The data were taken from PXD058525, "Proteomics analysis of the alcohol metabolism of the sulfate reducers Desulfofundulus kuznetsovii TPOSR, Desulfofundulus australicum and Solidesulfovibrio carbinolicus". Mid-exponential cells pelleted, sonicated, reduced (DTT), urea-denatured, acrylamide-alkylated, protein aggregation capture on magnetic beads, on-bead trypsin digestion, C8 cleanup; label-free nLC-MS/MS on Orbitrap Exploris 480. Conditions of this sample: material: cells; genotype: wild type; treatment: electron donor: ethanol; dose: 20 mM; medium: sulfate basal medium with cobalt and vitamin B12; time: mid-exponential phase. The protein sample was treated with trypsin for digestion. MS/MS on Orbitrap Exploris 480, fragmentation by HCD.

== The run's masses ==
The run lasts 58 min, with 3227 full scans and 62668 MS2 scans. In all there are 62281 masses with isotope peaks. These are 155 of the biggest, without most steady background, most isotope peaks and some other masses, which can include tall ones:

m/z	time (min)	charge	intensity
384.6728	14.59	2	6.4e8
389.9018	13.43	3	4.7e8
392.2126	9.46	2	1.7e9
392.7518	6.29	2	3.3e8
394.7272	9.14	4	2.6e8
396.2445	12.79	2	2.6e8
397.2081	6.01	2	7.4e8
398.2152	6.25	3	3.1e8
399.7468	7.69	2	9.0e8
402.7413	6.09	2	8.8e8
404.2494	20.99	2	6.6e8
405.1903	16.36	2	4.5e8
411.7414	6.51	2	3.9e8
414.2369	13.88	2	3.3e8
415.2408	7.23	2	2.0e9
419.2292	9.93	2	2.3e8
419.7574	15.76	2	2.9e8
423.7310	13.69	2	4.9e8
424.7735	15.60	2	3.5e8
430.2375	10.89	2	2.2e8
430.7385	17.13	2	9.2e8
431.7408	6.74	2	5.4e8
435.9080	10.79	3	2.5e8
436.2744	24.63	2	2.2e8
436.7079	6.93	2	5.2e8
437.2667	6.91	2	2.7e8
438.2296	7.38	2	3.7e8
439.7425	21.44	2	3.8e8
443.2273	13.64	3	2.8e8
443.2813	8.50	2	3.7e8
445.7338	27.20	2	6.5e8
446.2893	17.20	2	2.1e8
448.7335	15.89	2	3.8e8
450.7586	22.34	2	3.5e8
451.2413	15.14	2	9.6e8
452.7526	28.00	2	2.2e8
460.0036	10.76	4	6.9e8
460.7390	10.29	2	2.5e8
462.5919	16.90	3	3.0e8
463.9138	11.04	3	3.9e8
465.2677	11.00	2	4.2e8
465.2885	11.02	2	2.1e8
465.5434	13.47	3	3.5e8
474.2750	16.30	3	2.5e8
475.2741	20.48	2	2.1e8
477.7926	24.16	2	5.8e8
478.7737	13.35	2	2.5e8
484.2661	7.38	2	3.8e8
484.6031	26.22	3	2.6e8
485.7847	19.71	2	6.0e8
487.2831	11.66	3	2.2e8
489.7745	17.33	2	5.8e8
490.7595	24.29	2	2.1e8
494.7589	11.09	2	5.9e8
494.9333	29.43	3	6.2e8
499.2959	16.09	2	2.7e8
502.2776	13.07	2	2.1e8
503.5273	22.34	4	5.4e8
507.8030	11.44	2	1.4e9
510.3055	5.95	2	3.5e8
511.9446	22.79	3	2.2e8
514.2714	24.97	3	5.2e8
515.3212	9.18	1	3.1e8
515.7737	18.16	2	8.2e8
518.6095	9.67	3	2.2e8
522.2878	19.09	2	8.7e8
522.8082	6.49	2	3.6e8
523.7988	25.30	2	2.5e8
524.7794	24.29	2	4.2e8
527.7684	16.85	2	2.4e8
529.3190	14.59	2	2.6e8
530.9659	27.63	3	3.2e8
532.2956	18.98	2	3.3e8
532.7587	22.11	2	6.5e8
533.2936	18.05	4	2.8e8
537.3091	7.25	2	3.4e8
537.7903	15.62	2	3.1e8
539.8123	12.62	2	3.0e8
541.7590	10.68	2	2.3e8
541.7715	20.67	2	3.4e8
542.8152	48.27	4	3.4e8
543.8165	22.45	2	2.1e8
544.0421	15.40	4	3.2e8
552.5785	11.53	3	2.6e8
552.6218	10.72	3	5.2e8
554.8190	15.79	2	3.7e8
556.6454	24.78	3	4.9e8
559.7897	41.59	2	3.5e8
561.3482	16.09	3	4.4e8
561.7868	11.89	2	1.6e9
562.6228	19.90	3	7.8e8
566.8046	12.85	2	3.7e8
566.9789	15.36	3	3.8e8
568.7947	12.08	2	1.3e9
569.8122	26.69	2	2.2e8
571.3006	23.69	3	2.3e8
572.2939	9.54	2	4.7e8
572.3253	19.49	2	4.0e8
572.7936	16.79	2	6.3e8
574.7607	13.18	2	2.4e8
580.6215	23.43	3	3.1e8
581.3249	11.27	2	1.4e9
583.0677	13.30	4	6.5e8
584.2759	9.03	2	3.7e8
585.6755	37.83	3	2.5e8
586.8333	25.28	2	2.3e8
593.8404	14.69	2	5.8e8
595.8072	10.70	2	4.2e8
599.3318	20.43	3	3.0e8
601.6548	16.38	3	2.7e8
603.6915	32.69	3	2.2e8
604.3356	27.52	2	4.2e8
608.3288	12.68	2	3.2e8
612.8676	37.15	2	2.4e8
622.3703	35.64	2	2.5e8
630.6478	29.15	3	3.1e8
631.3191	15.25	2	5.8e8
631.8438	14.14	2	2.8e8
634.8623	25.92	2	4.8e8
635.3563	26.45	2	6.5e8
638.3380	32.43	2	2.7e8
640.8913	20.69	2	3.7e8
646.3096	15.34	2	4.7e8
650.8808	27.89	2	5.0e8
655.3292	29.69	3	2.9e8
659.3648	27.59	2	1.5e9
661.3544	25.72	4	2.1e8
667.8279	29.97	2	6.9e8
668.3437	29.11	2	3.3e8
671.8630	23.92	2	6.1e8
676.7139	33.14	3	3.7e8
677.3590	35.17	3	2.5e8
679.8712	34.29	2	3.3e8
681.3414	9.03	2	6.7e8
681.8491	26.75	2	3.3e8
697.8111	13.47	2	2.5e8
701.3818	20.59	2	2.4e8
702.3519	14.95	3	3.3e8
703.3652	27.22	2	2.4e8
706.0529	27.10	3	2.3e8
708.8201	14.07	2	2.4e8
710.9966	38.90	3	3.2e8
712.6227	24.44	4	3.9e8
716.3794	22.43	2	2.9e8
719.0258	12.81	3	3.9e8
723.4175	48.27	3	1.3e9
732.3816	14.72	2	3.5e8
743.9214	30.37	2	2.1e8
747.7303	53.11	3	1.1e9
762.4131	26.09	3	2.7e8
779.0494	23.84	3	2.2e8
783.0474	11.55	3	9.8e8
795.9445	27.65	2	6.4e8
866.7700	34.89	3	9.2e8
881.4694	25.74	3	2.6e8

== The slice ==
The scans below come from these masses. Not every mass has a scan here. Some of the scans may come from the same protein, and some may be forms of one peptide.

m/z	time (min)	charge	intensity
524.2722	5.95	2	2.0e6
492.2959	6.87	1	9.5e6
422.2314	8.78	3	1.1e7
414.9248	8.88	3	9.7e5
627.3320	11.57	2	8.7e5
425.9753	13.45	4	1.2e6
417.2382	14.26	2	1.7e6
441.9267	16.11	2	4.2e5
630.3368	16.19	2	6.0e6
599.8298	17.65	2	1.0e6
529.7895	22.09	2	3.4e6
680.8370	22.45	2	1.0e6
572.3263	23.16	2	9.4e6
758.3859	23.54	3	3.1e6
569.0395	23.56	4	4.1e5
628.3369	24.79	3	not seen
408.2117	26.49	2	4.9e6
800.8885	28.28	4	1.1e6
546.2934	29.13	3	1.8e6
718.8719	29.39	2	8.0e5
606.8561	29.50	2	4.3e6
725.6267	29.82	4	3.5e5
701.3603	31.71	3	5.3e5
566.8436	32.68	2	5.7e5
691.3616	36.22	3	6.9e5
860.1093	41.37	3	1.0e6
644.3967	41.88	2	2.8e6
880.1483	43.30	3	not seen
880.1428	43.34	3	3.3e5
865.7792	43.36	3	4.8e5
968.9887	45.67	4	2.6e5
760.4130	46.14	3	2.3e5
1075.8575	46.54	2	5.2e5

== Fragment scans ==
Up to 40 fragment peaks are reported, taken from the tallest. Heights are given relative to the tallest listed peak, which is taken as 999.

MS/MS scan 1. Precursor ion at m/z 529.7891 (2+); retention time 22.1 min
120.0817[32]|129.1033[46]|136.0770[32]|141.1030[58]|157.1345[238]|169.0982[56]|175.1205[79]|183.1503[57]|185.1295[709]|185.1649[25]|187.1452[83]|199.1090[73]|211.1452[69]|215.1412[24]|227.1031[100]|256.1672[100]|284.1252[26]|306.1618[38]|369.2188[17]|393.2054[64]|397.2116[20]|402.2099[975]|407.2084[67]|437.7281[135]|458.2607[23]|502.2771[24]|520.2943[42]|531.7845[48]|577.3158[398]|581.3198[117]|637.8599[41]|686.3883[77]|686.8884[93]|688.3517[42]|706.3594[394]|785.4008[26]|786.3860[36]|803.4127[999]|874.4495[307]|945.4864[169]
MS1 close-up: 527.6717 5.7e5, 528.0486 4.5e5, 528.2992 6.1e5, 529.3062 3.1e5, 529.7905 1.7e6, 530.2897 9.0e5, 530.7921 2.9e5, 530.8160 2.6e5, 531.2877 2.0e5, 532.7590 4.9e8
Identified fragments:
mz,ion
175.1205,y1 +R
306.1618,y2 +M
407.2084,y3 +T
520.2943,y4 +L
577.3158,y5 +G
706.3594,y6 +E
803.4127,y7 +P
402.2099,y7++
874.4495,y8 +A
437.7281,y8++
945.4864,y9 +A
185.1295,b2 +LA
256.1672,b3 +A
688.3517,y6-H2O
785.4008,y7-H2O
786.3860,y7-NH3
393.2054,y7-H2O++
157.1345,a2
141.1030,internal AP-CO
169.0982,internal AP
187.1452,internal LT-CO
199.1090,internal PE-CO
215.1412,internal LT
227.1031,internal PE
284.1252,internal PEG
397.2116,internal PEGL
What it could be:
1. LAAPEGLTMR (confidence 99%)
Protein: Endolytic murein transglycosylase (mltG, A0A4V0YQL3, Solidesulfovibrio carbinolicus)

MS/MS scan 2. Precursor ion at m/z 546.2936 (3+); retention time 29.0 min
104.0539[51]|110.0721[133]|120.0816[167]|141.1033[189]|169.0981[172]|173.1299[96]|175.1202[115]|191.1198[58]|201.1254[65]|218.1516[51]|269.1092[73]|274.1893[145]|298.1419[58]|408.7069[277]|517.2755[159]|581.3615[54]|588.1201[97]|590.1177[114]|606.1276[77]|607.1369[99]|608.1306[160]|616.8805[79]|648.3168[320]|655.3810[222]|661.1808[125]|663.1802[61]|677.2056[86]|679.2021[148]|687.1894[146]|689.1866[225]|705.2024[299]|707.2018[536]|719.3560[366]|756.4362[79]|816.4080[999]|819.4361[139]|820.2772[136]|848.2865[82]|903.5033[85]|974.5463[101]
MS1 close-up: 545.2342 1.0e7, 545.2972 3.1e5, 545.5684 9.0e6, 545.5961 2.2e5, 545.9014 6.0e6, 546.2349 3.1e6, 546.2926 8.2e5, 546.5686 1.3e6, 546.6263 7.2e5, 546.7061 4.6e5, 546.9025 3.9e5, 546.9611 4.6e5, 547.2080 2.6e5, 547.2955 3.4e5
Identified fragments:
mz,ion
218.1516,y2 +AK
655.3810,y6
756.4362,y7 +T
903.5033,y8 +F
974.5463,y9 +A
201.1254,b2 +LS
298.1419,b3-H2O
173.1299,a2
120.0816,immonium F
What it could be:
1. LSDSLFAFTPPKDAK (confidence 90%)
Protein: Outer membrane lipoprotein carrier protein LolA (C3Y92_11545, A0A4P6HP17, Solidesulfovibrio carbinolicus)

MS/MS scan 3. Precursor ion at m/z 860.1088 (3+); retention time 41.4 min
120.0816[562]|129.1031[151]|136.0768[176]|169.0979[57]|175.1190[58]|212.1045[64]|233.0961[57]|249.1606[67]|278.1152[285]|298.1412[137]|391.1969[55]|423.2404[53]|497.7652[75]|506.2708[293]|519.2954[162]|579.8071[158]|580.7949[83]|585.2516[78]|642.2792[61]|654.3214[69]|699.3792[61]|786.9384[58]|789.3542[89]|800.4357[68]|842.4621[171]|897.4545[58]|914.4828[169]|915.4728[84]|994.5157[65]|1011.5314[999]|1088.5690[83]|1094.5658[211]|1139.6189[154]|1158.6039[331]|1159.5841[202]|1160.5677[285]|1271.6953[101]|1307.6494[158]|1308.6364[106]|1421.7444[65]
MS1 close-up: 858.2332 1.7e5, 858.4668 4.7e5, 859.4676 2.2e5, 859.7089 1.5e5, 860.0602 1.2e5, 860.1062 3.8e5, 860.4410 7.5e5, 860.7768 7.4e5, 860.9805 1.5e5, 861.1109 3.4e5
Identified fragments:
mz,ion
175.1190,y1 +R
423.2404,y3 +FT
699.3792,y5 +YL
800.4357,y6 +T
914.4828,y7 +N
1011.5314,y8 +P
506.2708,y8++
1158.6039,y9 +F
579.8071,y9++
1271.6953,y10 +L
519.2954,b4
1160.5677,b11
580.7949,b11++
1307.6494,b12 +F
654.3214,b12++
897.4545,y7-NH3
994.5157,y8-NH3
497.7652,y8-NH3++
169.0979,internal PA
212.1045,internal PN
278.1152,internal YN
298.1412,internal PAE
120.0816,immonium F
136.0768,immonium Y
What it could be:
1. KYNIPAESAEGFLFPNTYLFTR (confidence 90%)
Protein: Endolytic murein transglycosylase (mltG, A0A4V0YQL3, Solidesulfovibrio carbinolicus)

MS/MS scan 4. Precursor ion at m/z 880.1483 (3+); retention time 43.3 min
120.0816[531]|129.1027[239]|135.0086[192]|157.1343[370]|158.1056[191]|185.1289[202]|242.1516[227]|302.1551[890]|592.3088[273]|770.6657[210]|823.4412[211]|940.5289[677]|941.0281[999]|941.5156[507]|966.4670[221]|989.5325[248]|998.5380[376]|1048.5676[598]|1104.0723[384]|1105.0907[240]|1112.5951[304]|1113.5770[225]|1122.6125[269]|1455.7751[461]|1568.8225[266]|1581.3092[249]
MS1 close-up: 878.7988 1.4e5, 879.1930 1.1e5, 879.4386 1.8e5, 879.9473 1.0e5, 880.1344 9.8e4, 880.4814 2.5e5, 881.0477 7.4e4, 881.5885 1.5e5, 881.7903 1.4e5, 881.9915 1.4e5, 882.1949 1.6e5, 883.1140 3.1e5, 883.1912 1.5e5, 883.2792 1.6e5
Identified fragments:
mz,ion
1122.6125,y10
1455.7751,y13 +YGL
940.5289,y17++
1048.5676,y19++ +TD
1112.5951,y20++ +Q
302.1551,b3 +GML
989.5325,b18++
242.1516,internal LQ
120.0816,immonium F
941.0281,y17++ 13C
What it could be:
1. GMLLQTDPTIIYGLGEKFTGNLTR (confidence 90%)
Protein: Endolytic murein transglycosylase (mltG, A0A4V0YQL3, Solidesulfovibrio carbinolicus)

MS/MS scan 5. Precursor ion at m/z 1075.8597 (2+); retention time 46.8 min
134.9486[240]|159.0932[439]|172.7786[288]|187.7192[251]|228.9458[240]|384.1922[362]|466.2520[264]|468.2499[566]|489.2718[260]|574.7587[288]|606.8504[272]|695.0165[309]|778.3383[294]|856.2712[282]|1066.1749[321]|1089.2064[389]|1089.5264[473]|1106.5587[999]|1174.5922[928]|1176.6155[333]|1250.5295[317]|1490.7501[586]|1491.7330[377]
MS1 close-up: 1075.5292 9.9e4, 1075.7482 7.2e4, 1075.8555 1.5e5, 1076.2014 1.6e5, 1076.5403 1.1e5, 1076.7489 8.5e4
Identified fragments: no assignments
What it could be: unidentified

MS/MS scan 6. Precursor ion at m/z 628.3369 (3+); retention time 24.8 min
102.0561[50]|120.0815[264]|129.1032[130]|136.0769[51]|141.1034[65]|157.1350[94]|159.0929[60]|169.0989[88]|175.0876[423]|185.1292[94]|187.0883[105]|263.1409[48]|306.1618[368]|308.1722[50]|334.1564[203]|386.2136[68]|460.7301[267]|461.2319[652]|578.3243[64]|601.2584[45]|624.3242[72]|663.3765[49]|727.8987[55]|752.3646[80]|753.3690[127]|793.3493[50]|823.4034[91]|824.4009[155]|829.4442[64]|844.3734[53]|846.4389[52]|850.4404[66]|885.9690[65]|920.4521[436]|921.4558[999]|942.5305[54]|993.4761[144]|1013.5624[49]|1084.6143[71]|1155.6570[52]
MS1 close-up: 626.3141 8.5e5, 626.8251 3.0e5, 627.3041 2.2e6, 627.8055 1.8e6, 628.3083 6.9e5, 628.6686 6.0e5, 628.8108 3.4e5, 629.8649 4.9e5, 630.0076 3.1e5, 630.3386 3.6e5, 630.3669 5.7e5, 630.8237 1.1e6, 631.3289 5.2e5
Identified fragments:
mz,ion
829.4442,y8
942.5305,y9 +L
1013.5624,y10 +A
578.3243,y12++ +AA
663.3765,y14++ +GL
727.8987,y15++ +E
185.1292,b2 +LA
129.1032,y1-H2O
157.1350,a2
102.0561,immonium E
What it could be:
1. LAEDEGLAAALADKPAEAK (confidence 90%)
Protein: Uncharacterized protein (C3Y92_02970, A0A4P6HH09, Solidesulfovibrio carbinolicus)

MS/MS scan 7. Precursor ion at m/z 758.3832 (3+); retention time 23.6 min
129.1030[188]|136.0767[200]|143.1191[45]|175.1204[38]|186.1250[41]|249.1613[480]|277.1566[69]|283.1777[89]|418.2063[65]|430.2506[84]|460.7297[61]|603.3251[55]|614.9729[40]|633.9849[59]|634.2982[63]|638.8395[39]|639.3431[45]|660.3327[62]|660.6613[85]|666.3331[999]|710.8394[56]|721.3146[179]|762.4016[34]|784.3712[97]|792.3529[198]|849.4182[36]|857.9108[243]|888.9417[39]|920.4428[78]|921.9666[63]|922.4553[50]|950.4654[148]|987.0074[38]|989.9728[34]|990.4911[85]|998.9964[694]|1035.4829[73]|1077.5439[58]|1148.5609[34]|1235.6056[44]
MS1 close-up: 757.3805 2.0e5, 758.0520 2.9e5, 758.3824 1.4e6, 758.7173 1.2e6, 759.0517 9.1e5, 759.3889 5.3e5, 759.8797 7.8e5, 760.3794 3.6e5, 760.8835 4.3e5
Identified fragments:
mz,ion
175.1204,y1 +R
418.2063,y3 +NE
721.3146,y6 +STD
792.3529,y7 +A
920.4428,y8 +K
460.7297,y8++
1035.4829,y9 +D
1148.5609,y10 +L
1235.6056,y11 +S
710.8394,y13++ +NA
784.3712,y14++ +F
857.9108,y15++ +F
921.9666,y16++ +K
950.4654,y17++ +G
633.9849,y17+++
998.9964,y18++ +P
666.3331,y18+++
277.1566,b2 +YI
990.4911,y18-NH3++
249.1613,a2
186.1250,internal GK
283.1777,internal PGK
430.2506,internal PGKF
136.0767,immonium Y
What it could be:
1. YIPGKFFNASLDKASTDNER (confidence 99%)
Protein: Phosphatidylserine decarboxylase proenzyme (psd, A0A4P6HLX4, Solidesulfovibrio carbinolicus)

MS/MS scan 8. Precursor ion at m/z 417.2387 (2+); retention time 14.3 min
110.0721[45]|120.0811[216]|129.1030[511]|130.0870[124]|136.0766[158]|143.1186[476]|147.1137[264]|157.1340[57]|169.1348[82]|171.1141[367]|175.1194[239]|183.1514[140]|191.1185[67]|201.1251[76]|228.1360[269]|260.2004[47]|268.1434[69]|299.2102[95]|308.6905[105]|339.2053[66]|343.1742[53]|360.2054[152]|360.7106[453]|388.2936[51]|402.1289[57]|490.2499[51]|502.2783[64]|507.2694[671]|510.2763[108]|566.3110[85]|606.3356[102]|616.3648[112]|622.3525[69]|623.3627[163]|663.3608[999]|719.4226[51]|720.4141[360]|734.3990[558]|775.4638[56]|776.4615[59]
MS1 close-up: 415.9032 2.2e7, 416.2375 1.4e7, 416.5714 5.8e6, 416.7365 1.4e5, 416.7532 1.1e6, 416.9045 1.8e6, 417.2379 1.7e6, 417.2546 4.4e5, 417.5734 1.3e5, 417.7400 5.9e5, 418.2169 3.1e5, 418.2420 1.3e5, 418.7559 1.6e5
Identified fragments:
mz,ion
175.1194,y1 +R
360.2054,y3 +AN
507.2694,y4 +F
606.3356,y5 +V
663.3608,y6 +G
734.3990,y7 +A
171.1141,b2 +VA
228.1360,b3 +G
343.1742,y3-NH3
490.2499,y4-NH3
143.1186,a2
120.0811,immonium F
What it could be:
1. VAGVFANR (confidence 99%)
Protein: Endolytic murein transglycosylase (mltG, A0A4V0YQL3, Solidesulfovibrio carbinolicus)

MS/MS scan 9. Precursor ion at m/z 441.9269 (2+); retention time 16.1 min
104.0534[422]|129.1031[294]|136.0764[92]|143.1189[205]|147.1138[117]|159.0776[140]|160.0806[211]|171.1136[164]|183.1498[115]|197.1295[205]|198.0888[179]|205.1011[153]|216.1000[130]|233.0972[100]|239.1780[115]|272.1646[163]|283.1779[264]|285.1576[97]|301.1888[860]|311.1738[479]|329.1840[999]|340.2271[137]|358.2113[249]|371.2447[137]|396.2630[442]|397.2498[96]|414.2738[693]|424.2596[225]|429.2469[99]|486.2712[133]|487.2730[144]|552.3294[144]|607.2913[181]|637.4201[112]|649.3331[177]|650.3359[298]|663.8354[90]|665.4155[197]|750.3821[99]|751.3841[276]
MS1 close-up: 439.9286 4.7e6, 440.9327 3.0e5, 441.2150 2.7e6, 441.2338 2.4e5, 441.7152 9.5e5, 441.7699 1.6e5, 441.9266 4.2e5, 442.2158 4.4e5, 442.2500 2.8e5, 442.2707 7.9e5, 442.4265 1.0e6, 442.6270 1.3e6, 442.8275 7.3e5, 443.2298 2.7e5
Identified fragments: no assignments
What it could be: no peptide assigned

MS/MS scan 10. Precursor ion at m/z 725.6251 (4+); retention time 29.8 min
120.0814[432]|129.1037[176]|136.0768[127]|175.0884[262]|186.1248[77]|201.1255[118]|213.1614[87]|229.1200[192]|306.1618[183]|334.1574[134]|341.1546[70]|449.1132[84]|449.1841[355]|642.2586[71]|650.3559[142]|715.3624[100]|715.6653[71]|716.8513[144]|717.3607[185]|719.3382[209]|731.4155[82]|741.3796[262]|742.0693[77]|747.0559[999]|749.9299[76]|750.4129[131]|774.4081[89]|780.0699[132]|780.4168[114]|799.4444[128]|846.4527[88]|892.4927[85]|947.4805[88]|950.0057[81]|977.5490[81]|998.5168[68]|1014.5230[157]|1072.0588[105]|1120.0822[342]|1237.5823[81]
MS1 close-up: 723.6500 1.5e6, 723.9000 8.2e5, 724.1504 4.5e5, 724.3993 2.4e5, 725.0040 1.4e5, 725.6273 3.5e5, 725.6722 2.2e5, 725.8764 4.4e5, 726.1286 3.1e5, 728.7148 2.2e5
Identified fragments:
mz,ion
731.4155,y8
650.3559,y13++
799.4444,y16++ +VAK
892.4927,y17++ +W
950.0057,y18++ +D
1014.5230,y19++ +E
1120.0822,y21++ +PN
747.0559,y21+++
780.0699,y22+++ +V
334.1574,b2 +FW
449.1841,b3 +D
129.1037,y1-H2O
306.1618,a2
186.1248,internal GK
201.1255,internal DL-CO
213.1614,internal LV
229.1200,internal DL
642.2586,internal PNEDW
120.0814,immonium F
What it could be:
1. FWDLVPNEDWVAKPVEKDGKPASGSK (confidence 90%)
Protein: D-alanyl-D-alanine dipeptidase (C3Y92_17910, A0A4P6HQF1, Solidesulfovibrio carbinolicus)

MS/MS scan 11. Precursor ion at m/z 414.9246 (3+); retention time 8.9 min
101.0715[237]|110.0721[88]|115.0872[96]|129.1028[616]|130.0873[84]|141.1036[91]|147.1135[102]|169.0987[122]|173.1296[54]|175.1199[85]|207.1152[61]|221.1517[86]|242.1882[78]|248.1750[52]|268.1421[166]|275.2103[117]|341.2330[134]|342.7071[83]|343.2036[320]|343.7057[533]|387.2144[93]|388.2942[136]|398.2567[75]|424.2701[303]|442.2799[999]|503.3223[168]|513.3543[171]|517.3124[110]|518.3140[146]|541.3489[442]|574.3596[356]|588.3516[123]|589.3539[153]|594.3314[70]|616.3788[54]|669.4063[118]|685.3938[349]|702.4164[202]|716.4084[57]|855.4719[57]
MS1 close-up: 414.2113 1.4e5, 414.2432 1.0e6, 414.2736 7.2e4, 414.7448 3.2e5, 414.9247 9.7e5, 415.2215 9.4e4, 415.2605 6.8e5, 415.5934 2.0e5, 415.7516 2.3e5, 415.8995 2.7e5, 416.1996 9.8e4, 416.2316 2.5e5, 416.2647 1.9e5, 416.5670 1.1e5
Identified fragments:
mz,ion
147.1135,y1 +K
275.2103,y2 +K
388.2942,y3 +L
503.3223,y4 +D
574.3596,y5 +A
702.4164,y6 +Q
341.2330,b3 +RLA
442.2799,b4 +T
541.3489,b5 +V
669.4063,b6 +Q
855.4719,b8 +AD
129.1028,y1-H2O
130.0873,y1-NH3
685.3938,y6-NH3
342.7071,y6-H2O++
343.2036,y6-NH3++
424.2701,b4-H2O
513.3543,a5
242.1882,internal LK
101.0715,immonium Q
What it could be:
1. RLATVQADLKK (confidence 99%)
Protein: D-alanyl-D-alanine dipeptidase (C3Y92_17910, A0A4P6HQF1, Solidesulfovibrio carbinolicus)

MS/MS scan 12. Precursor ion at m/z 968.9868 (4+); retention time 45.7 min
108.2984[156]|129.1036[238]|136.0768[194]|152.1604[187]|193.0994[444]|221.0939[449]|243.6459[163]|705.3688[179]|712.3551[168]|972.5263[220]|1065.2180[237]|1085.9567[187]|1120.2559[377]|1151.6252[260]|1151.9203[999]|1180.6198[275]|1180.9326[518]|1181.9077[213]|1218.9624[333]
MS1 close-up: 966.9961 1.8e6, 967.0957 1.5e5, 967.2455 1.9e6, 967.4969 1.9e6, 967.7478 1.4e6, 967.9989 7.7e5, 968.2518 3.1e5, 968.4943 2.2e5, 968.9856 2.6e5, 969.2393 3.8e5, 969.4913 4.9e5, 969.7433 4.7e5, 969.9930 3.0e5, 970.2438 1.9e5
Identified fragments: no assignments
What it could be: no confident match

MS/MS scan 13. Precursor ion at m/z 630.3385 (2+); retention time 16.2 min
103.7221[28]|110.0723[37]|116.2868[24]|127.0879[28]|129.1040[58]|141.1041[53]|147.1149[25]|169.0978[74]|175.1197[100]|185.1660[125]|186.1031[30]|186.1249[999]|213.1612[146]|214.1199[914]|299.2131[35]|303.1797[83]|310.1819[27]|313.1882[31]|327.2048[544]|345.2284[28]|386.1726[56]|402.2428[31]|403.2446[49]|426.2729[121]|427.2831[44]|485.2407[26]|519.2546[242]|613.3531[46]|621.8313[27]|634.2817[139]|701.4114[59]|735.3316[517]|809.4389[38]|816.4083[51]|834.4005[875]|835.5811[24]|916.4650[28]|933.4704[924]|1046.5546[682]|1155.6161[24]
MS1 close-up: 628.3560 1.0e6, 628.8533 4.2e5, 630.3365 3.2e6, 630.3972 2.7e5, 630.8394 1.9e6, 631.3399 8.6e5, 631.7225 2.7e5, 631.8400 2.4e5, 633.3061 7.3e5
Identified fragments:
mz,ion
175.1197,y1 +R
303.1797,y3 +GA
519.2546,y5 +SE
634.2817,y6 +D
735.3316,y7 +T
834.4005,y8 +V
933.4704,y9 +V
1046.5546,y10 +I
214.1199,b2 +NV
327.2048,b3 +I
426.2729,b4 +V
310.1819,b3-NH3
186.1249,a2
299.2131,a3
185.1660,internal VI-CO
213.1612,internal VI
What it could be:
1. NVIVVTDSEGAR (confidence 99%)
Protein: Phosphatidylserine decarboxylase proenzyme (psd, A0A4P6HLX4, Solidesulfovibrio carbinolicus)

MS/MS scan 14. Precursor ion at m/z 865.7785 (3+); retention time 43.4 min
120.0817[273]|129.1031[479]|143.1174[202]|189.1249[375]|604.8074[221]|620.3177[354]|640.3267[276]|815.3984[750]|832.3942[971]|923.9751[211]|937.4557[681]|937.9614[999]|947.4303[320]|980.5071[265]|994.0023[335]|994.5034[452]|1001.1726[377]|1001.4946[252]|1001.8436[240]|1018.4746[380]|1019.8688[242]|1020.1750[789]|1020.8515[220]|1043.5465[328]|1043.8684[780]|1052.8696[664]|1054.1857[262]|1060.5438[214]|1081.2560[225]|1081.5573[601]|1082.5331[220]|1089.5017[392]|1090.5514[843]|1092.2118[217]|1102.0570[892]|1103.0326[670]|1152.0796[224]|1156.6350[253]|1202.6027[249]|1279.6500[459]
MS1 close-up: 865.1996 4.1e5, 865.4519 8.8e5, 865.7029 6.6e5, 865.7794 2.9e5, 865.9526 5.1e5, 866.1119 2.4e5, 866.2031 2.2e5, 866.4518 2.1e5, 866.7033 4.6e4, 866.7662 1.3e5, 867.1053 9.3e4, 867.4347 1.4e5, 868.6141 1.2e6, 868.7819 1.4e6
Identified fragments:
mz,ion
620.3177,y5
832.3942,y7 +PD
947.4303,y8 +D
1018.4746,y9 +A
1089.5017,y10 +A
1202.6027,y11 +L
604.8074,b11++
1279.6500,b12 +A
640.3267,b12++
120.0817,immonium F
What it could be:
1. GRYELAAQTFAAILAADPDNPYAR selected as M+1 (confidence 90%)
Protein: Uncharacterized protein (C3Y92_02970, A0A4P6HH09, Solidesulfovibrio carbinolicus)

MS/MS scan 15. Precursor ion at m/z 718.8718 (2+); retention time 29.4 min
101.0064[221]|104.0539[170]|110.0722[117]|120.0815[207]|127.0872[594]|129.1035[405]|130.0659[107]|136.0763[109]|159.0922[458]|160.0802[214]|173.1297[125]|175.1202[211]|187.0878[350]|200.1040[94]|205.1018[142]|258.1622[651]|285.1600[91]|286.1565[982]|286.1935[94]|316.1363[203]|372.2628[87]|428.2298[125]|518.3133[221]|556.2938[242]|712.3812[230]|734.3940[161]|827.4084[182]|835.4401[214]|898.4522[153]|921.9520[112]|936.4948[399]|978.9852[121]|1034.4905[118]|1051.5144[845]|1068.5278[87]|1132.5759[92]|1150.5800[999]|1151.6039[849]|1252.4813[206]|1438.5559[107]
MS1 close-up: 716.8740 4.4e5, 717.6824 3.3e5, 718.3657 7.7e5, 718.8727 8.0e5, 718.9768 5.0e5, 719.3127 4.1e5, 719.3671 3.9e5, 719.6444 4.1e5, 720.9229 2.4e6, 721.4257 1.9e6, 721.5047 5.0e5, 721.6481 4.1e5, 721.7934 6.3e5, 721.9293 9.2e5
Identified fragments:
mz,ion
175.1202,y1 +R
518.3133,y4 +MIV
734.3940,y6 +TD
835.4401,y7 +T
936.4948,y8 +T
1051.5144,y9 +D
1150.5800,y10 +V
286.1565,b2 +VW
1034.4905,y9-NH3
1132.5759,y10-H2O
258.1622,a2
104.0539,immonium M
159.0922,immonium W
What it could be:
1. VWVDTTTDMIVR selected as M+1 (confidence 99%)
Protein: Outer membrane lipoprotein carrier protein LolA (C3Y92_11545, A0A4P6HP17, Solidesulfovibrio carbinolicus)

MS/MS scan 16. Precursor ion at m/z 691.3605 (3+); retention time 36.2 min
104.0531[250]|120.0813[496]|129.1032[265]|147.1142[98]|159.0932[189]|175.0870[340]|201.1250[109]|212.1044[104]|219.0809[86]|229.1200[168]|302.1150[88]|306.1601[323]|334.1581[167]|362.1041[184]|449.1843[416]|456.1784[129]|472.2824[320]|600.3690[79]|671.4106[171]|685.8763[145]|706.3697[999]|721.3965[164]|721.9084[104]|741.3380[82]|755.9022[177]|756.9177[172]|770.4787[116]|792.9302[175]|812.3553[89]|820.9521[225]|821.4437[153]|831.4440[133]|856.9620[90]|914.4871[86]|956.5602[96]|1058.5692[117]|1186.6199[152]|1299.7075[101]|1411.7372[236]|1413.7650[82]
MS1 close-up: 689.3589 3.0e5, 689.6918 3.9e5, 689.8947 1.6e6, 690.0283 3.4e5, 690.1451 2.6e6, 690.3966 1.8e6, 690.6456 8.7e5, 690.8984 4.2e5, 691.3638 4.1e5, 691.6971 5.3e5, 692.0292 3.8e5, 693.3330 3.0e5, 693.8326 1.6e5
Compared with scan 10, this peptide measures about 827.41 Da lighter. Recurring here: scan 10's b2 and b3. Shifted by that mass, divided by the ion's charge: that scan's y21++ to 706.3697 (y12++ here).
Identified fragments:
mz,ion
147.1142,y1 +K
472.2824,y4 +PVE
600.3690,y5 +K
671.4106,y6 +A
770.4787,y7 +V
956.5602,y8 +W
1411.7372,y12
706.3697,y12++
755.9022,y13++ +V
334.1581,b2 +FW
449.1843,b3 +D
129.1032,y1-H2O
306.1601,a2
201.1250,internal DL-CO
212.1044,internal PN
229.1200,internal DL
302.1150,internal WD
456.1784,internal PNED
120.0813,immonium F
159.0932,immonium W
What it could be:
1. FWDLVPNEDWVAKPVEK (confidence 99%)
Protein: D-alanyl-D-alanine dipeptidase (C3Y92_17910, A0A4P6HQF1, Solidesulfovibrio carbinolicus)

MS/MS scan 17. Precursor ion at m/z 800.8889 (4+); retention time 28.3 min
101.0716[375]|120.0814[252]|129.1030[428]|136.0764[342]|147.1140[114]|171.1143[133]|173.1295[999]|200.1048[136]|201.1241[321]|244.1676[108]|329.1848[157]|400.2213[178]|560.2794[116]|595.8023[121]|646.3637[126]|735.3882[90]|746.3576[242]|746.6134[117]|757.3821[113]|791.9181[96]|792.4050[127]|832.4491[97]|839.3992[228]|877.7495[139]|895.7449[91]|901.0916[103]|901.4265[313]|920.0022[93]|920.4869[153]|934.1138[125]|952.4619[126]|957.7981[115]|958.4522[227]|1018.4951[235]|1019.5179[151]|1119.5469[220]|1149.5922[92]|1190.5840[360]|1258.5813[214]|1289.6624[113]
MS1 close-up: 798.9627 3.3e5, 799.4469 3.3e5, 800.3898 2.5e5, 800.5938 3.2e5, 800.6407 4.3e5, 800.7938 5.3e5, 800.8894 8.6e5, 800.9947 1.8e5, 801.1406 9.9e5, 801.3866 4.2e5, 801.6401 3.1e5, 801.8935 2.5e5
Identified fragments:
mz,ion
147.1140,y1 +K
646.3637,y5
832.4491,y7 +GE
1018.4951,y9 +GE
1119.5469,y10 +T
560.2794,y10++
1190.5840,y11 +A
595.8023,y11++
1289.6624,y12 +V
1258.5813,y21++
839.3992,y21+++
901.0916,y23+++ +AN
934.1138,y24+++ +V
957.7981,y25+++ +A
201.1241,b2 +SL
329.1848,b3 +Q
400.2213,b4 +A
129.1030,y1-H2O
173.1295,a2
171.1143,internal AV
200.1048,internal QA
101.0716,immonium Q
120.0814,immonium F
136.0764,immonium Y
901.4265,y23+++ 13C
What it could be:
1. SLQAVANPENHEFYYFVATGEGEHKFSK selected as M+1 (confidence 85%)
Protein: Endolytic murein transglycosylase (mltG, A0A4V0YQL3, Solidesulfovibrio carbinolicus)

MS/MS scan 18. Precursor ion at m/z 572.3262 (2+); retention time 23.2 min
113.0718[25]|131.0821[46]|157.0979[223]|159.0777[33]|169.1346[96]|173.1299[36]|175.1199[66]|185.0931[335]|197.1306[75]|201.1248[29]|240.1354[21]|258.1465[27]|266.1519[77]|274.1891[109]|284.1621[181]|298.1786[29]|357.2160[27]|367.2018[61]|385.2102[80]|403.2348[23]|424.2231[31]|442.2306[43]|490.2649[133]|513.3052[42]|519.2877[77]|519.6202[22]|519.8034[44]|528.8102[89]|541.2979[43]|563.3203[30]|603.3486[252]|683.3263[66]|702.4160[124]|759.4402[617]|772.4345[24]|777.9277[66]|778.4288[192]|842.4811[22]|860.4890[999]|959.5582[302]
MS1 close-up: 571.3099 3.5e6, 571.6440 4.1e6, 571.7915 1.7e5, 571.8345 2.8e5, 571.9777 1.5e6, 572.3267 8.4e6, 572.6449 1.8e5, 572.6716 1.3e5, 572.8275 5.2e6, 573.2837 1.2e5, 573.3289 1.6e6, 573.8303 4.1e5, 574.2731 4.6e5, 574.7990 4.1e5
Identified fragments:
mz,ion
175.1199,y1 +R
274.1891,y2 +V
403.2348,y3 +E
490.2649,y4 +S
603.3486,y5 +I
702.4160,y6 +V
759.4402,y7 +G
860.4890,y8 +T
959.5582,y9 +V
528.8102,y10++ +P
185.0931,b2 +SP
284.1621,b3 +V
385.2102,b4 +T
442.2306,b5 +G
541.2979,b6 +V
842.4811,y8-H2O
519.8034,y10-H2O++
266.1519,b3-H2O
367.2018,b4-H2O
424.2231,b5-H2O
157.0979,a2
357.2160,a4
513.3052,a6
563.3203,precursor-H2O++
131.0821,internal TG-CO
159.0777,internal TG
169.1346,internal PV-CO
173.1299,internal VT-CO
197.1306,internal PV
201.1248,internal VT
240.1354,internal VTG-H2O
258.1465,internal VTG
298.1786,internal PVT
What it could be:
1. SPVTGVISEVR (confidence 99%)
Protein: Phosphatidylserine decarboxylase proenzyme (psd, A0A4P6HLX4, Solidesulfovibrio carbinolicus)

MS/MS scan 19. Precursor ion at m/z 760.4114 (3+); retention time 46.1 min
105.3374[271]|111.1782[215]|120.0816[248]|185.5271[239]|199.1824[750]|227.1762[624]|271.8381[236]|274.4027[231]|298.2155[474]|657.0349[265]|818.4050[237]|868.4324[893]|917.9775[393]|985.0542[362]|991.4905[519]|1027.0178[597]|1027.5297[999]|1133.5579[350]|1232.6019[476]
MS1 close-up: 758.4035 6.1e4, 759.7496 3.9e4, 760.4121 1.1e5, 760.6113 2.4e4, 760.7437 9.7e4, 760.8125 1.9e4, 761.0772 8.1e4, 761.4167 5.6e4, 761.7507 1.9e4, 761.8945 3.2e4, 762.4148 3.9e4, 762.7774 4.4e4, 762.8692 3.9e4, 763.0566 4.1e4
Identified fragments:
mz,ion
1133.5579,y10
1232.6019,y11 +V
868.4324,y16++
917.9775,y17++ +V
991.4905,y18++ +F
1027.0178,y19++ +A
227.1762,b2 +LL
298.2155,b3 +A
199.1824,a2
120.0816,immonium F
What it could be:
1. LLAFVTMASIVEKETGVDAER (confidence 90%)
Protein: Endolytic murein transglycosylase (mltG, A0A4V0YQL3, Solidesulfovibrio carbinolicus)

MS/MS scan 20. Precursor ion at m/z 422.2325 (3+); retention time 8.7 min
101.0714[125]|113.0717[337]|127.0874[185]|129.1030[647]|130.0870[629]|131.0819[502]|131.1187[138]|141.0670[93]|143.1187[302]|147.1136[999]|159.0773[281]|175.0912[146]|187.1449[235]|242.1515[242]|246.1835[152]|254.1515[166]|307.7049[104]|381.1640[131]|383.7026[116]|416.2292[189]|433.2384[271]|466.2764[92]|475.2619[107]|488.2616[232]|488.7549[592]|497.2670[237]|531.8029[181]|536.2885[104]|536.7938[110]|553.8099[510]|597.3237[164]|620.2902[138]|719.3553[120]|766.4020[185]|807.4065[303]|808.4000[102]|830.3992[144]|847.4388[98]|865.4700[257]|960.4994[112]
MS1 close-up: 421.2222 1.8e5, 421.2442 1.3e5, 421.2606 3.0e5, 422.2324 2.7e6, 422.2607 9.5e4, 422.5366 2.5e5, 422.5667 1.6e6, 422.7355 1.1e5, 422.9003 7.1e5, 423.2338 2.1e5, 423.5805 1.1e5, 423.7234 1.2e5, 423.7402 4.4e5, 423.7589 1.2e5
Identified fragments: no assignments
What it could be: no confident match

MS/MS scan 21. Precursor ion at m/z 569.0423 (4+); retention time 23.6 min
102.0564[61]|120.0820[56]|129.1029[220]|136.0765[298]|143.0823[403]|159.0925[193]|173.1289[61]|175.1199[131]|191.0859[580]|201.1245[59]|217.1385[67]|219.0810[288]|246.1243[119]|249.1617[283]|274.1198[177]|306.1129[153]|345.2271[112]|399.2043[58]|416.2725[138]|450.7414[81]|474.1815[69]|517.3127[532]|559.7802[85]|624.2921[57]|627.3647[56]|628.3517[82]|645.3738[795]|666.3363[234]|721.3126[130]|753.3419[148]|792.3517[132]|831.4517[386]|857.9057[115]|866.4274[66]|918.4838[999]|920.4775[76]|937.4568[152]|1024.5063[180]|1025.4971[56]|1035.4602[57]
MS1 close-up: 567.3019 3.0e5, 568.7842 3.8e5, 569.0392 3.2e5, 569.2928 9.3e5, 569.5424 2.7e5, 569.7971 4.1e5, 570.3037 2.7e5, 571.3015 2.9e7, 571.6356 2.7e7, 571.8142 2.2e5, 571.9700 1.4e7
Same neutral mass as scan 7, at another charge and at about the same time. Recurring here: that scan's y1, y6, y7, y9, y15++ and y18+++.
Identified fragments:
mz,ion
175.1199,y1 +R
721.3126,y6
792.3517,y7 +A
1035.4602,y9 +DK
857.9057,y15++
666.3363,y18+++ +PGK
249.1617,a2
102.0564,immonium E
120.0820,immonium F
136.0765,immonium Y
What it could be:
1. YIPGKFFNASLDKASTDNER (confidence 90%)
Protein: Phosphatidylserine decarboxylase proenzyme (psd, A0A4P6HLX4, Solidesulfovibrio carbinolicus)

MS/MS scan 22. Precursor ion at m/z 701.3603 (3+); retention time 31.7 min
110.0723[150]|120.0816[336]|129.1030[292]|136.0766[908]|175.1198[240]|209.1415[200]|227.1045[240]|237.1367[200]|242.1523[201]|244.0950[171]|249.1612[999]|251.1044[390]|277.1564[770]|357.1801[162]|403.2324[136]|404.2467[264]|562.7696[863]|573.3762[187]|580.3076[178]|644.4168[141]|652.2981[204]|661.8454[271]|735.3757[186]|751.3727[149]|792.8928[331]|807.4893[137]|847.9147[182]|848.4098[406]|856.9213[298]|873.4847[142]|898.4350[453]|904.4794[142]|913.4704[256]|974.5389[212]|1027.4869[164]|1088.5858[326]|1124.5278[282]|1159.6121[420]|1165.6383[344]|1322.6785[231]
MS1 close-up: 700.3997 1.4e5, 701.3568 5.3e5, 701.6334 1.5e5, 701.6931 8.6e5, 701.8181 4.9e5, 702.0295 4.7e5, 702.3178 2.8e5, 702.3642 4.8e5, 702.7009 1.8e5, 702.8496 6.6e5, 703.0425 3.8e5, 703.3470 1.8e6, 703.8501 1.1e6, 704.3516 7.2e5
Identified fragments:
mz,ion
175.1198,y1 +R
403.2324,y3 +LD
644.4168,y5 +LK
873.4847,y7 +ND
974.5389,y8 +T
1088.5858,y9 +N
1159.6121,y10 +A
580.3076,y10++
1322.6785,y11 +Y
661.8454,y11++
735.3757,y12++ +F
792.8928,y13++ +D
856.9213,y14++ +Q
913.4704,y15++ +I
277.1564,b2 +IY
847.9147,y14-H2O++
848.4098,y14-NH3++
249.1612,a2
242.1523,internal IQ
244.0950,internal QD
357.1801,internal IQD
120.0816,immonium F
136.0766,immonium Y
What it could be:
1. IYIQDFYANTNDLKLDR (confidence 99%)
Protein: Outer membrane lipoprotein carrier protein LolA (C3Y92_11545, A0A4P6HP17, Solidesulfovibrio carbinolicus)

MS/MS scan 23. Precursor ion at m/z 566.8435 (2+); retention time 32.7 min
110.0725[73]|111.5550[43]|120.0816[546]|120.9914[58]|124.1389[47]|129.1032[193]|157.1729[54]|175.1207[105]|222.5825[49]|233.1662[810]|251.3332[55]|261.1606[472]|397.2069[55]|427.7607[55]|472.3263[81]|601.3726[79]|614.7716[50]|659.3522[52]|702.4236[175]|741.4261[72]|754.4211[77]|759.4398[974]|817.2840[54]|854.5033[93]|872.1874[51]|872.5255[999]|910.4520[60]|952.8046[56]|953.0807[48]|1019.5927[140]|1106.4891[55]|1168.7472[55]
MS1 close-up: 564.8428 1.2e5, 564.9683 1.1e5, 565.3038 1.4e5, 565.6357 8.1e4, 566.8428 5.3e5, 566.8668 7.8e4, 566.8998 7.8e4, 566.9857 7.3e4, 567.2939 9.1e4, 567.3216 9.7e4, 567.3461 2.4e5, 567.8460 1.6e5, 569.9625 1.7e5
Identified fragments:
mz,ion
175.1207,y1 +R
472.3263,y4 +ALI
601.3726,y5 +E
702.4236,y6 +T
759.4398,y7 +G
872.5255,y8 +L
1019.5927,y9 +F
261.1606,b2 +LF
741.4261,y7-H2O
854.5033,y8-H2O
427.7607,y8-H2O++
233.1662,a2
120.0816,immonium F
What it could be:
1. LFLGTEALIR (confidence 99%)
Protein: Uncharacterized protein (C3Y92_02970, A0A4P6HH09, Solidesulfovibrio carbinolicus)

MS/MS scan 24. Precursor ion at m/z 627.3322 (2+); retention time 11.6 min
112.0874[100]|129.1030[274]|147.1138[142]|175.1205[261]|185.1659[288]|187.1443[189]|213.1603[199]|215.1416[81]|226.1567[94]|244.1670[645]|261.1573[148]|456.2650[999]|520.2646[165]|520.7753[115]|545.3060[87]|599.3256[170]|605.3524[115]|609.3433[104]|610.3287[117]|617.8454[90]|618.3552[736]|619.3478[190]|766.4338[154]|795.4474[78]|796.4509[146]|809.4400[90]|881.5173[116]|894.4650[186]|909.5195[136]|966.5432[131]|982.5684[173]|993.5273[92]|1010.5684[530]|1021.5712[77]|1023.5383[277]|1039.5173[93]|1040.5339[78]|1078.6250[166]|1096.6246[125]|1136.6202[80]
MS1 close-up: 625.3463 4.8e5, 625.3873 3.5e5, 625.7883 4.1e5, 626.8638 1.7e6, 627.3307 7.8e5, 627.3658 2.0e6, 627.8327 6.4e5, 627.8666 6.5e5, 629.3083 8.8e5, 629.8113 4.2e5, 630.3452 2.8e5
Identified fragments:
mz,ion
147.1138,y1 +K
261.1573,y2 +N
545.3060,y5 +NAV
795.4474,y7 +HI
1039.5173,y9 +DE
520.2646,y9++
215.1416,b2 +TL
129.1030,y1-H2O
187.1443,a2
What it could be:
1. TLDEHINAVNK (confidence 90%)
Protein: Endolytic murein transglycosylase (mltG, A0A4V0YQL3, Solidesulfovibrio carbinolicus)

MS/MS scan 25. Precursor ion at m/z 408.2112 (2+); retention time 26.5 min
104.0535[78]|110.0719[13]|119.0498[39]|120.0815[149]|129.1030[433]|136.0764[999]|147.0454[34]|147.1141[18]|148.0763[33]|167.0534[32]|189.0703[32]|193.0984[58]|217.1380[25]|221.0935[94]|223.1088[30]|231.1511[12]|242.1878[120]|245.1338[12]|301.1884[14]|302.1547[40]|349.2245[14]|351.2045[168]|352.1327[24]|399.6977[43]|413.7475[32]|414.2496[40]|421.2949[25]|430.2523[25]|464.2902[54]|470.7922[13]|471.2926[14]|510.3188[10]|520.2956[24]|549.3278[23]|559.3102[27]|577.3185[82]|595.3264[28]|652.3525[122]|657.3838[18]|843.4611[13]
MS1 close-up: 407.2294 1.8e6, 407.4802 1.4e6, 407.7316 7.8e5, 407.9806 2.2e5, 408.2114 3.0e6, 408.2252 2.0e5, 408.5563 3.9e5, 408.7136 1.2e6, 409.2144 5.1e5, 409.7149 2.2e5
Identified fragments:
mz,ion
223.1088,y2 +FG
351.2045,y3 +K
464.2902,y4 +I
595.3264,y5 +M
652.3525,y6 +G
221.0935,b2 +YG
352.1327,b3 +M
193.0984,a2
399.6977,precursor-NH3++
189.0703,internal GM
217.1380,internal MI-CO
242.1878,internal IK
245.1338,internal MI
302.1547,internal GMI
430.2523,internal GMIK
520.2956,internal MIKF
104.0535,immonium M
120.0815,immonium F
136.0764,immonium Y
What it could be:
1. YGMIKFG (confidence 99%)
Protein: Phosphatidylserine decarboxylase proenzyme (psd, A0A4P6HLX4, Solidesulfovibrio carbinolicus)

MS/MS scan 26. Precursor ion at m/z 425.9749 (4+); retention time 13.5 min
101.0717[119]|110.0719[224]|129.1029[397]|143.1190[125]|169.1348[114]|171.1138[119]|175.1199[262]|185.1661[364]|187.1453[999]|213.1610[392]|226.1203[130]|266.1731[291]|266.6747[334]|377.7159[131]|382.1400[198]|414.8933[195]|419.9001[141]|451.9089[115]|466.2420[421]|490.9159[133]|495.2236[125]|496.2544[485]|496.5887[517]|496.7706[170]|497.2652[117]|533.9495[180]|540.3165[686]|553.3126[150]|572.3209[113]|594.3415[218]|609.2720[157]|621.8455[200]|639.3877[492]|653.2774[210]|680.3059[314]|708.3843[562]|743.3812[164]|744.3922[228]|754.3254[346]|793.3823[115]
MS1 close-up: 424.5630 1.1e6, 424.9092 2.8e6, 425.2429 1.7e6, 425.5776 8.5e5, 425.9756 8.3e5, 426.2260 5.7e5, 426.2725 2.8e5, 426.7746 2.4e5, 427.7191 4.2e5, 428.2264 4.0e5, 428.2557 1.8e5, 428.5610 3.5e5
Identified fragments:
mz,ion
175.1199,y1 +R
466.2420,y3 +YQ
594.3415,y4 +K
708.3843,y5 +N
496.7706,y8++ +NAV
553.3126,y9++ +I
621.8455,y10++ +H
414.8933,y10+++
496.2544,y12+++ +DE
533.9495,y13+++ +L
187.1453,a2
382.1400,internal DEH
495.2236,internal LDEH
101.0717,immonium Q
110.0719,immonium H
496.5887,y12+++ 13C
What it could be:
1. TLDEHINAVNKYQR (confidence 99%)
Protein: Endolytic murein transglycosylase (mltG, A0A4V0YQL3, Solidesulfovibrio carbinolicus)

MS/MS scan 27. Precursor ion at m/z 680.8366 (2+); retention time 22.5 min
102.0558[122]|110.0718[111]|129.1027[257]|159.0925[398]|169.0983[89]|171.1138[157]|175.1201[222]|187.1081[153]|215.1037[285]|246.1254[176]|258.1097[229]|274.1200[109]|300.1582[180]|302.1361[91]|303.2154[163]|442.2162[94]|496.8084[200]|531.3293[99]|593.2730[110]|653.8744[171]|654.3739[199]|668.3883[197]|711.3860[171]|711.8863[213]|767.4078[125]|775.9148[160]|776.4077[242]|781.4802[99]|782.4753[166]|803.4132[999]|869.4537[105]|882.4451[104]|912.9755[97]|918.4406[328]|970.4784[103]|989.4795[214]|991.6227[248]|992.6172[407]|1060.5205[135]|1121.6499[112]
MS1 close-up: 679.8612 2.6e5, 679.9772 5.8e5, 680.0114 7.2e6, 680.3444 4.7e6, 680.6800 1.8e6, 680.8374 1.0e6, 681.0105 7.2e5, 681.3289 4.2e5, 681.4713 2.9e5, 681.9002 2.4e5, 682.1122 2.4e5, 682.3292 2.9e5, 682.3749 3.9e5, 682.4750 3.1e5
Identified fragments:
mz,ion
175.1201,y1 +R
593.2730,y5
803.4132,y7 +PI
918.4406,y8 +D
989.4795,y9 +A
1060.5205,y10 +A
171.1138,b2 +LG
300.1582,b3 +E
258.1097,internal GEA
102.0558,immonium E
What it could be:
1. LGEAADPITGEMR selected as M+1 (confidence 99%)
Protein: Phosphatidylserine decarboxylase proenzyme (psd, A0A4P6HLX4, Solidesulfovibrio carbinolicus)

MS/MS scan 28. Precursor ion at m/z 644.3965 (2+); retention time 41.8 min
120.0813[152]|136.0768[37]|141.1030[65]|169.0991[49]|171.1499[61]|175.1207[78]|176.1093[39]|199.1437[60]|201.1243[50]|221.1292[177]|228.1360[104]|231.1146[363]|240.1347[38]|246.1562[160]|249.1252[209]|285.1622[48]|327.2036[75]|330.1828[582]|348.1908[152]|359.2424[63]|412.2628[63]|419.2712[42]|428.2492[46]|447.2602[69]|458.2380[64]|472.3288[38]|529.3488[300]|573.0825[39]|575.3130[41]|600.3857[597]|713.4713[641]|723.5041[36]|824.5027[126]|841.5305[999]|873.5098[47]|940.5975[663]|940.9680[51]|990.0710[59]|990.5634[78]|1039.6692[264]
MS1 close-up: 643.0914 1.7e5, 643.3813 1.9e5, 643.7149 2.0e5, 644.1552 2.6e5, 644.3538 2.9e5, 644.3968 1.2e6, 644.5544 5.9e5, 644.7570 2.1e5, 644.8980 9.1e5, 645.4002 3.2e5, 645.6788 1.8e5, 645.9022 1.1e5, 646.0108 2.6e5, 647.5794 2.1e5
Identified fragments:
mz,ion
175.1207,y1 +R
246.1562,y2 +A
359.2424,y3 +I
472.3288,y4 +L
529.3488,y5 +G
600.3857,y6 +A
713.4713,y7 +I
841.5305,y8 +Q
940.5975,y9 +V
1039.6692,y10 +V
249.1252,b2 +FT
348.1908,b3 +V
447.2602,b4 +V
824.5027,y8-NH3
231.1146,b2-H2O
330.1828,b3-H2O
221.1292,a2
419.2712,a4
171.1499,internal VV-CO
199.1437,internal VV
201.1243,internal TV
228.1360,internal VQ
327.2036,internal VVQ
120.0813,immonium F
What it could be:
1. FTVVQIAGLIAR (confidence 99%)
Protein: Phosphatidylserine decarboxylase proenzyme (psd, A0A4P6HLX4, Solidesulfovibrio carbinolicus)

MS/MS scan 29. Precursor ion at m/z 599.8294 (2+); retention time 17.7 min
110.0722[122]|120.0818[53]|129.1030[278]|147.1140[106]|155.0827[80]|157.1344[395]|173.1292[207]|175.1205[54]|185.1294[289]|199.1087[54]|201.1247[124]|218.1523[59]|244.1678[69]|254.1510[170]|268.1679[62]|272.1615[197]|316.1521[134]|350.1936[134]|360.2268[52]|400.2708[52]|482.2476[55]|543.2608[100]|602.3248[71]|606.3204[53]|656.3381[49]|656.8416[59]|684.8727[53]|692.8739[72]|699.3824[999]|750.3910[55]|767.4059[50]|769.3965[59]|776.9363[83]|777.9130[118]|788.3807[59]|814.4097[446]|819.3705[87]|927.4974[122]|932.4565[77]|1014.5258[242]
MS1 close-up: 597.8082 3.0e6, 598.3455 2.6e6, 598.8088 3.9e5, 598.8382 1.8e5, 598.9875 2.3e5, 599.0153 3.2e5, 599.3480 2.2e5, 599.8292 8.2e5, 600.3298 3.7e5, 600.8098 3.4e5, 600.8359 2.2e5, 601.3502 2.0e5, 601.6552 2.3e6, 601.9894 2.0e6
Identified fragments:
mz,ion
147.1140,y1 +K
218.1523,y2 +A
360.2268,y4 +AA
602.3248,y7 +GNA
699.3824,y8 +P
350.1936,y8++
814.4097,y9 +D
927.4974,y10 +I
1014.5258,y11 +S
185.1294,b2 +AL
272.1615,b3 +S
129.1030,y1-H2O
201.1247,y2-NH3
254.1510,b3-H2O
750.3910,b8-H2O
157.1344,a2
244.1678,a3
155.0827,internal PG
316.1521,internal SID
What it could be:
1. ALSIDPGNAAAAK (confidence 99%)
Protein: Uncharacterized protein (C3Y92_02970, A0A4P6HH09, Solidesulfovibrio carbinolicus)

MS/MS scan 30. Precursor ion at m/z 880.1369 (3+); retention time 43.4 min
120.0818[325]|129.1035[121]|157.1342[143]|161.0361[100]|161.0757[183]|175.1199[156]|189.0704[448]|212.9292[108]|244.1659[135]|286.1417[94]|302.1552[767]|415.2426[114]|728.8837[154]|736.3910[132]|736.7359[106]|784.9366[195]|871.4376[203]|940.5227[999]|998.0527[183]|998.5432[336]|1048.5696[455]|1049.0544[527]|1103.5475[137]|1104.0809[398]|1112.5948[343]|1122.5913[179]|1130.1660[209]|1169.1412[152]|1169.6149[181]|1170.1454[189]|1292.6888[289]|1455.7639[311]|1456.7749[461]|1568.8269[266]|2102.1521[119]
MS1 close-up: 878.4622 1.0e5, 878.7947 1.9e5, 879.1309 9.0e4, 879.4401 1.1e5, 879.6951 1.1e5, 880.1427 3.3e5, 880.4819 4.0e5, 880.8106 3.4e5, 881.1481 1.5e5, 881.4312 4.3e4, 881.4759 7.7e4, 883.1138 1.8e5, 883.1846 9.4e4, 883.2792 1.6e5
The same precursor as scan 4 and at about the same time. The peaks in common include scan 4's b3, y10, y13, y17++, y19++ and y20++.
Identified fragments:
mz,ion
175.1199,y1 +R
1122.5913,y10
1292.6888,y12 +GL
1455.7639,y13 +Y
1568.8269,y14 +I
784.9366,y14++
940.5227,y17++ +PTI
998.0527,y18++ +D
1048.5696,y19++ +T
1112.5948,y20++ +Q
1169.1412,y21++ +L
189.0704,b2 +GM
302.1552,b3 +L
415.2426,b4 +L
1104.0809,y20-NH3++
161.0757,a2
120.0818,immonium F
1456.7749,y13 13C
What it could be:
1. GMLLQTDPTIIYGLGEKFTGNLTR (confidence 90%)
Protein: Endolytic murein transglycosylase (mltG, A0A4V0YQL3, Solidesulfovibrio carbinolicus)

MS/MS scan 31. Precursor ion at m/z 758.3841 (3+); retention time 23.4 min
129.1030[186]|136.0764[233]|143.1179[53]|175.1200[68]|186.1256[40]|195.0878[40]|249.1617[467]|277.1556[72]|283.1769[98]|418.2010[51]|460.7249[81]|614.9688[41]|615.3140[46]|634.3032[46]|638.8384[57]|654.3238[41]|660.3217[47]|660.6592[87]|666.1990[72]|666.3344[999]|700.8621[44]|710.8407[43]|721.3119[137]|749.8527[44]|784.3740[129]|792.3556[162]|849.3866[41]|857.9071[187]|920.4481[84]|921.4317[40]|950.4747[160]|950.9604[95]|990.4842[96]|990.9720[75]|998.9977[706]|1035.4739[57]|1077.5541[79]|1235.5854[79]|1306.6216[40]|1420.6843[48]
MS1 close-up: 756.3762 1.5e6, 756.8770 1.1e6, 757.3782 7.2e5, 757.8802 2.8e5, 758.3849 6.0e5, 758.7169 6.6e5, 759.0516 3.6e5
Same precursor as scan 7 and at about the same time. The peaks in common include that scan's y9, y11, y13++, y14++, y15++, y17++, y18++ and y18+++.
Identified fragments:
mz,ion
175.1200,y1 +R
418.2010,y3 +NE
721.3119,y6 +STD
792.3556,y7 +A
920.4481,y8 +K
460.7249,y8++
1035.4739,y9 +D
1235.5854,y11 +SL
1306.6216,y12 +A
1420.6843,y13 +N
710.8407,y13++
784.3740,y14++ +F
857.9071,y15++ +F
950.4747,y17++ +GK
998.9977,y18++ +P
666.3344,y18+++
277.1556,b2 +YI
849.3866,y15-NH3++
990.4842,y18-NH3++
249.1617,a2
186.1256,internal GK
283.1769,internal PGK
136.0764,immonium Y
What it could be:
1. YIPGKFFNASLDKASTDNER (confidence 99%)
Protein: Phosphatidylserine decarboxylase proenzyme (psd, A0A4P6HLX4, Solidesulfovibrio carbinolicus)

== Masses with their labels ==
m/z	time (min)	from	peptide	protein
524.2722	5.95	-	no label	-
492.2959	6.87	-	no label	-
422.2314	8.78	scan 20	no label	-
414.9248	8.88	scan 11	RLATVQADLKK	D-alanyl-D-alanine dipeptidase (A0A4P6HQF1)
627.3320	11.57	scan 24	TLDEHINAVNK	mltG
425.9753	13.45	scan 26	TLDEHINAVNKYQR	mltG
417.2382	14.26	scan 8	VAGVFANR	mltG
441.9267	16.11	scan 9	no label	-
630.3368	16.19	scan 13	NVIVVTDSEGAR	psd
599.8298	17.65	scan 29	ALSIDPGNAAAAK	Uncharacterized protein (A0A4P6HH09)
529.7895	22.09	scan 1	LAAPEGLTMR	mltG
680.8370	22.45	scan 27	LGEAADPITGEMR selected as M+1	psd
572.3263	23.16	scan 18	SPVTGVISEVR	psd
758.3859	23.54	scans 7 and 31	YIPGKFFNASLDKASTDNER	psd
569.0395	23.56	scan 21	YIPGKFFNASLDKASTDNER	psd
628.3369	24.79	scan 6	LAEDEGLAAALADKPAEAK	Uncharacterized protein (A0A4P6HH09)
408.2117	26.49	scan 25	YGMIKFG	psd
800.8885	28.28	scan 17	SLQAVANPENHEFYYFVATGEGEHKFSK selected as M+1	mltG
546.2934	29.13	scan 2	LSDSLFAFTPPKDAK	Outer membrane lipoprotein carrier protein LolA (A0A4P6HP17)
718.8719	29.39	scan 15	VWVDTTTDMIVR selected as M+1	Outer membrane lipoprotein carrier protein LolA (A0A4P6HP17)
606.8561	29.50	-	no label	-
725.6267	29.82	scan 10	FWDLVPNEDWVAKPVEKDGKPASGSK	D-alanyl-D-alanine dipeptidase (A0A4P6HQF1)
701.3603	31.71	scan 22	IYIQDFYANTNDLKLDR	Outer membrane lipoprotein carrier protein LolA (A0A4P6HP17)
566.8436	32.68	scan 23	LFLGTEALIR	Uncharacterized protein (A0A4P6HH09)
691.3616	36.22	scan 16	FWDLVPNEDWVAKPVEK	D-alanyl-D-alanine dipeptidase (A0A4P6HQF1)
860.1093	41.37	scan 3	KYNIPAESAEGFLFPNTYLFTR	mltG
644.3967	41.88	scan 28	FTVVQIAGLIAR	psd
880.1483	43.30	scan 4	GMLLQTDPTIIYGLGEKFTGNLTR	mltG
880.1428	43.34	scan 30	GMLLQTDPTIIYGLGEKFTGNLTR	mltG
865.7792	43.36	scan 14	GRYELAAQTFAAILAADPDNPYAR selected as M+1	Uncharacterized protein (A0A4P6HH09)
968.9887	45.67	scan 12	no label	-
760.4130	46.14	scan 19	LLAFVTMASIVEKETGVDAER	mltG
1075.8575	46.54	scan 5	no label	-

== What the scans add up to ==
- Scans 1, 3, 4, 8, 17, 19, 24, 26 and 30: 8 peptides of Endolytic murein transglycosylase (mltG, A0A4V0YQL3, Solidesulfovibrio carbinolicus). These scans cover residues 111-120, 149-170, 205-225, 228-235, 239-262 and 292-333 of its 345 residues.
- Scans 2, 15 and 22: 3 peptides of Outer membrane lipoprotein carrier protein LolA (C3Y92_11545, A0A4P6HP17, Solidesulfovibrio carbinolicus). These scans cover residues 163-191 and 198-212 of its 226 residues.
- Scans 6, 14, 23 and 29: 4 peptides of Uncharacterized protein (C3Y92_02970, A0A4P6HH09, Solidesulfovibrio carbinolicus). These scans cover residues 29-62, 238-256 and 262-274 of its 367 residues.
- Scans 7, 13, 18, 21, 25, 27, 28 and 31: 6 peptides of Phosphatidylserine decarboxylase proenzyme (psd, A0A4P6HLX4, Solidesulfovibrio carbinolicus). These scans cover residues 74-86, 103-157 and 175-181 of its 214 residues.
- Scans 10, 11 and 16: 3 peptides of D-alanyl-D-alanine dipeptidase (C3Y92_17910, A0A4P6HQF1, Solidesulfovibrio carbinolicus). These scans cover residues 80-90 and 110-135 of its 220 residues.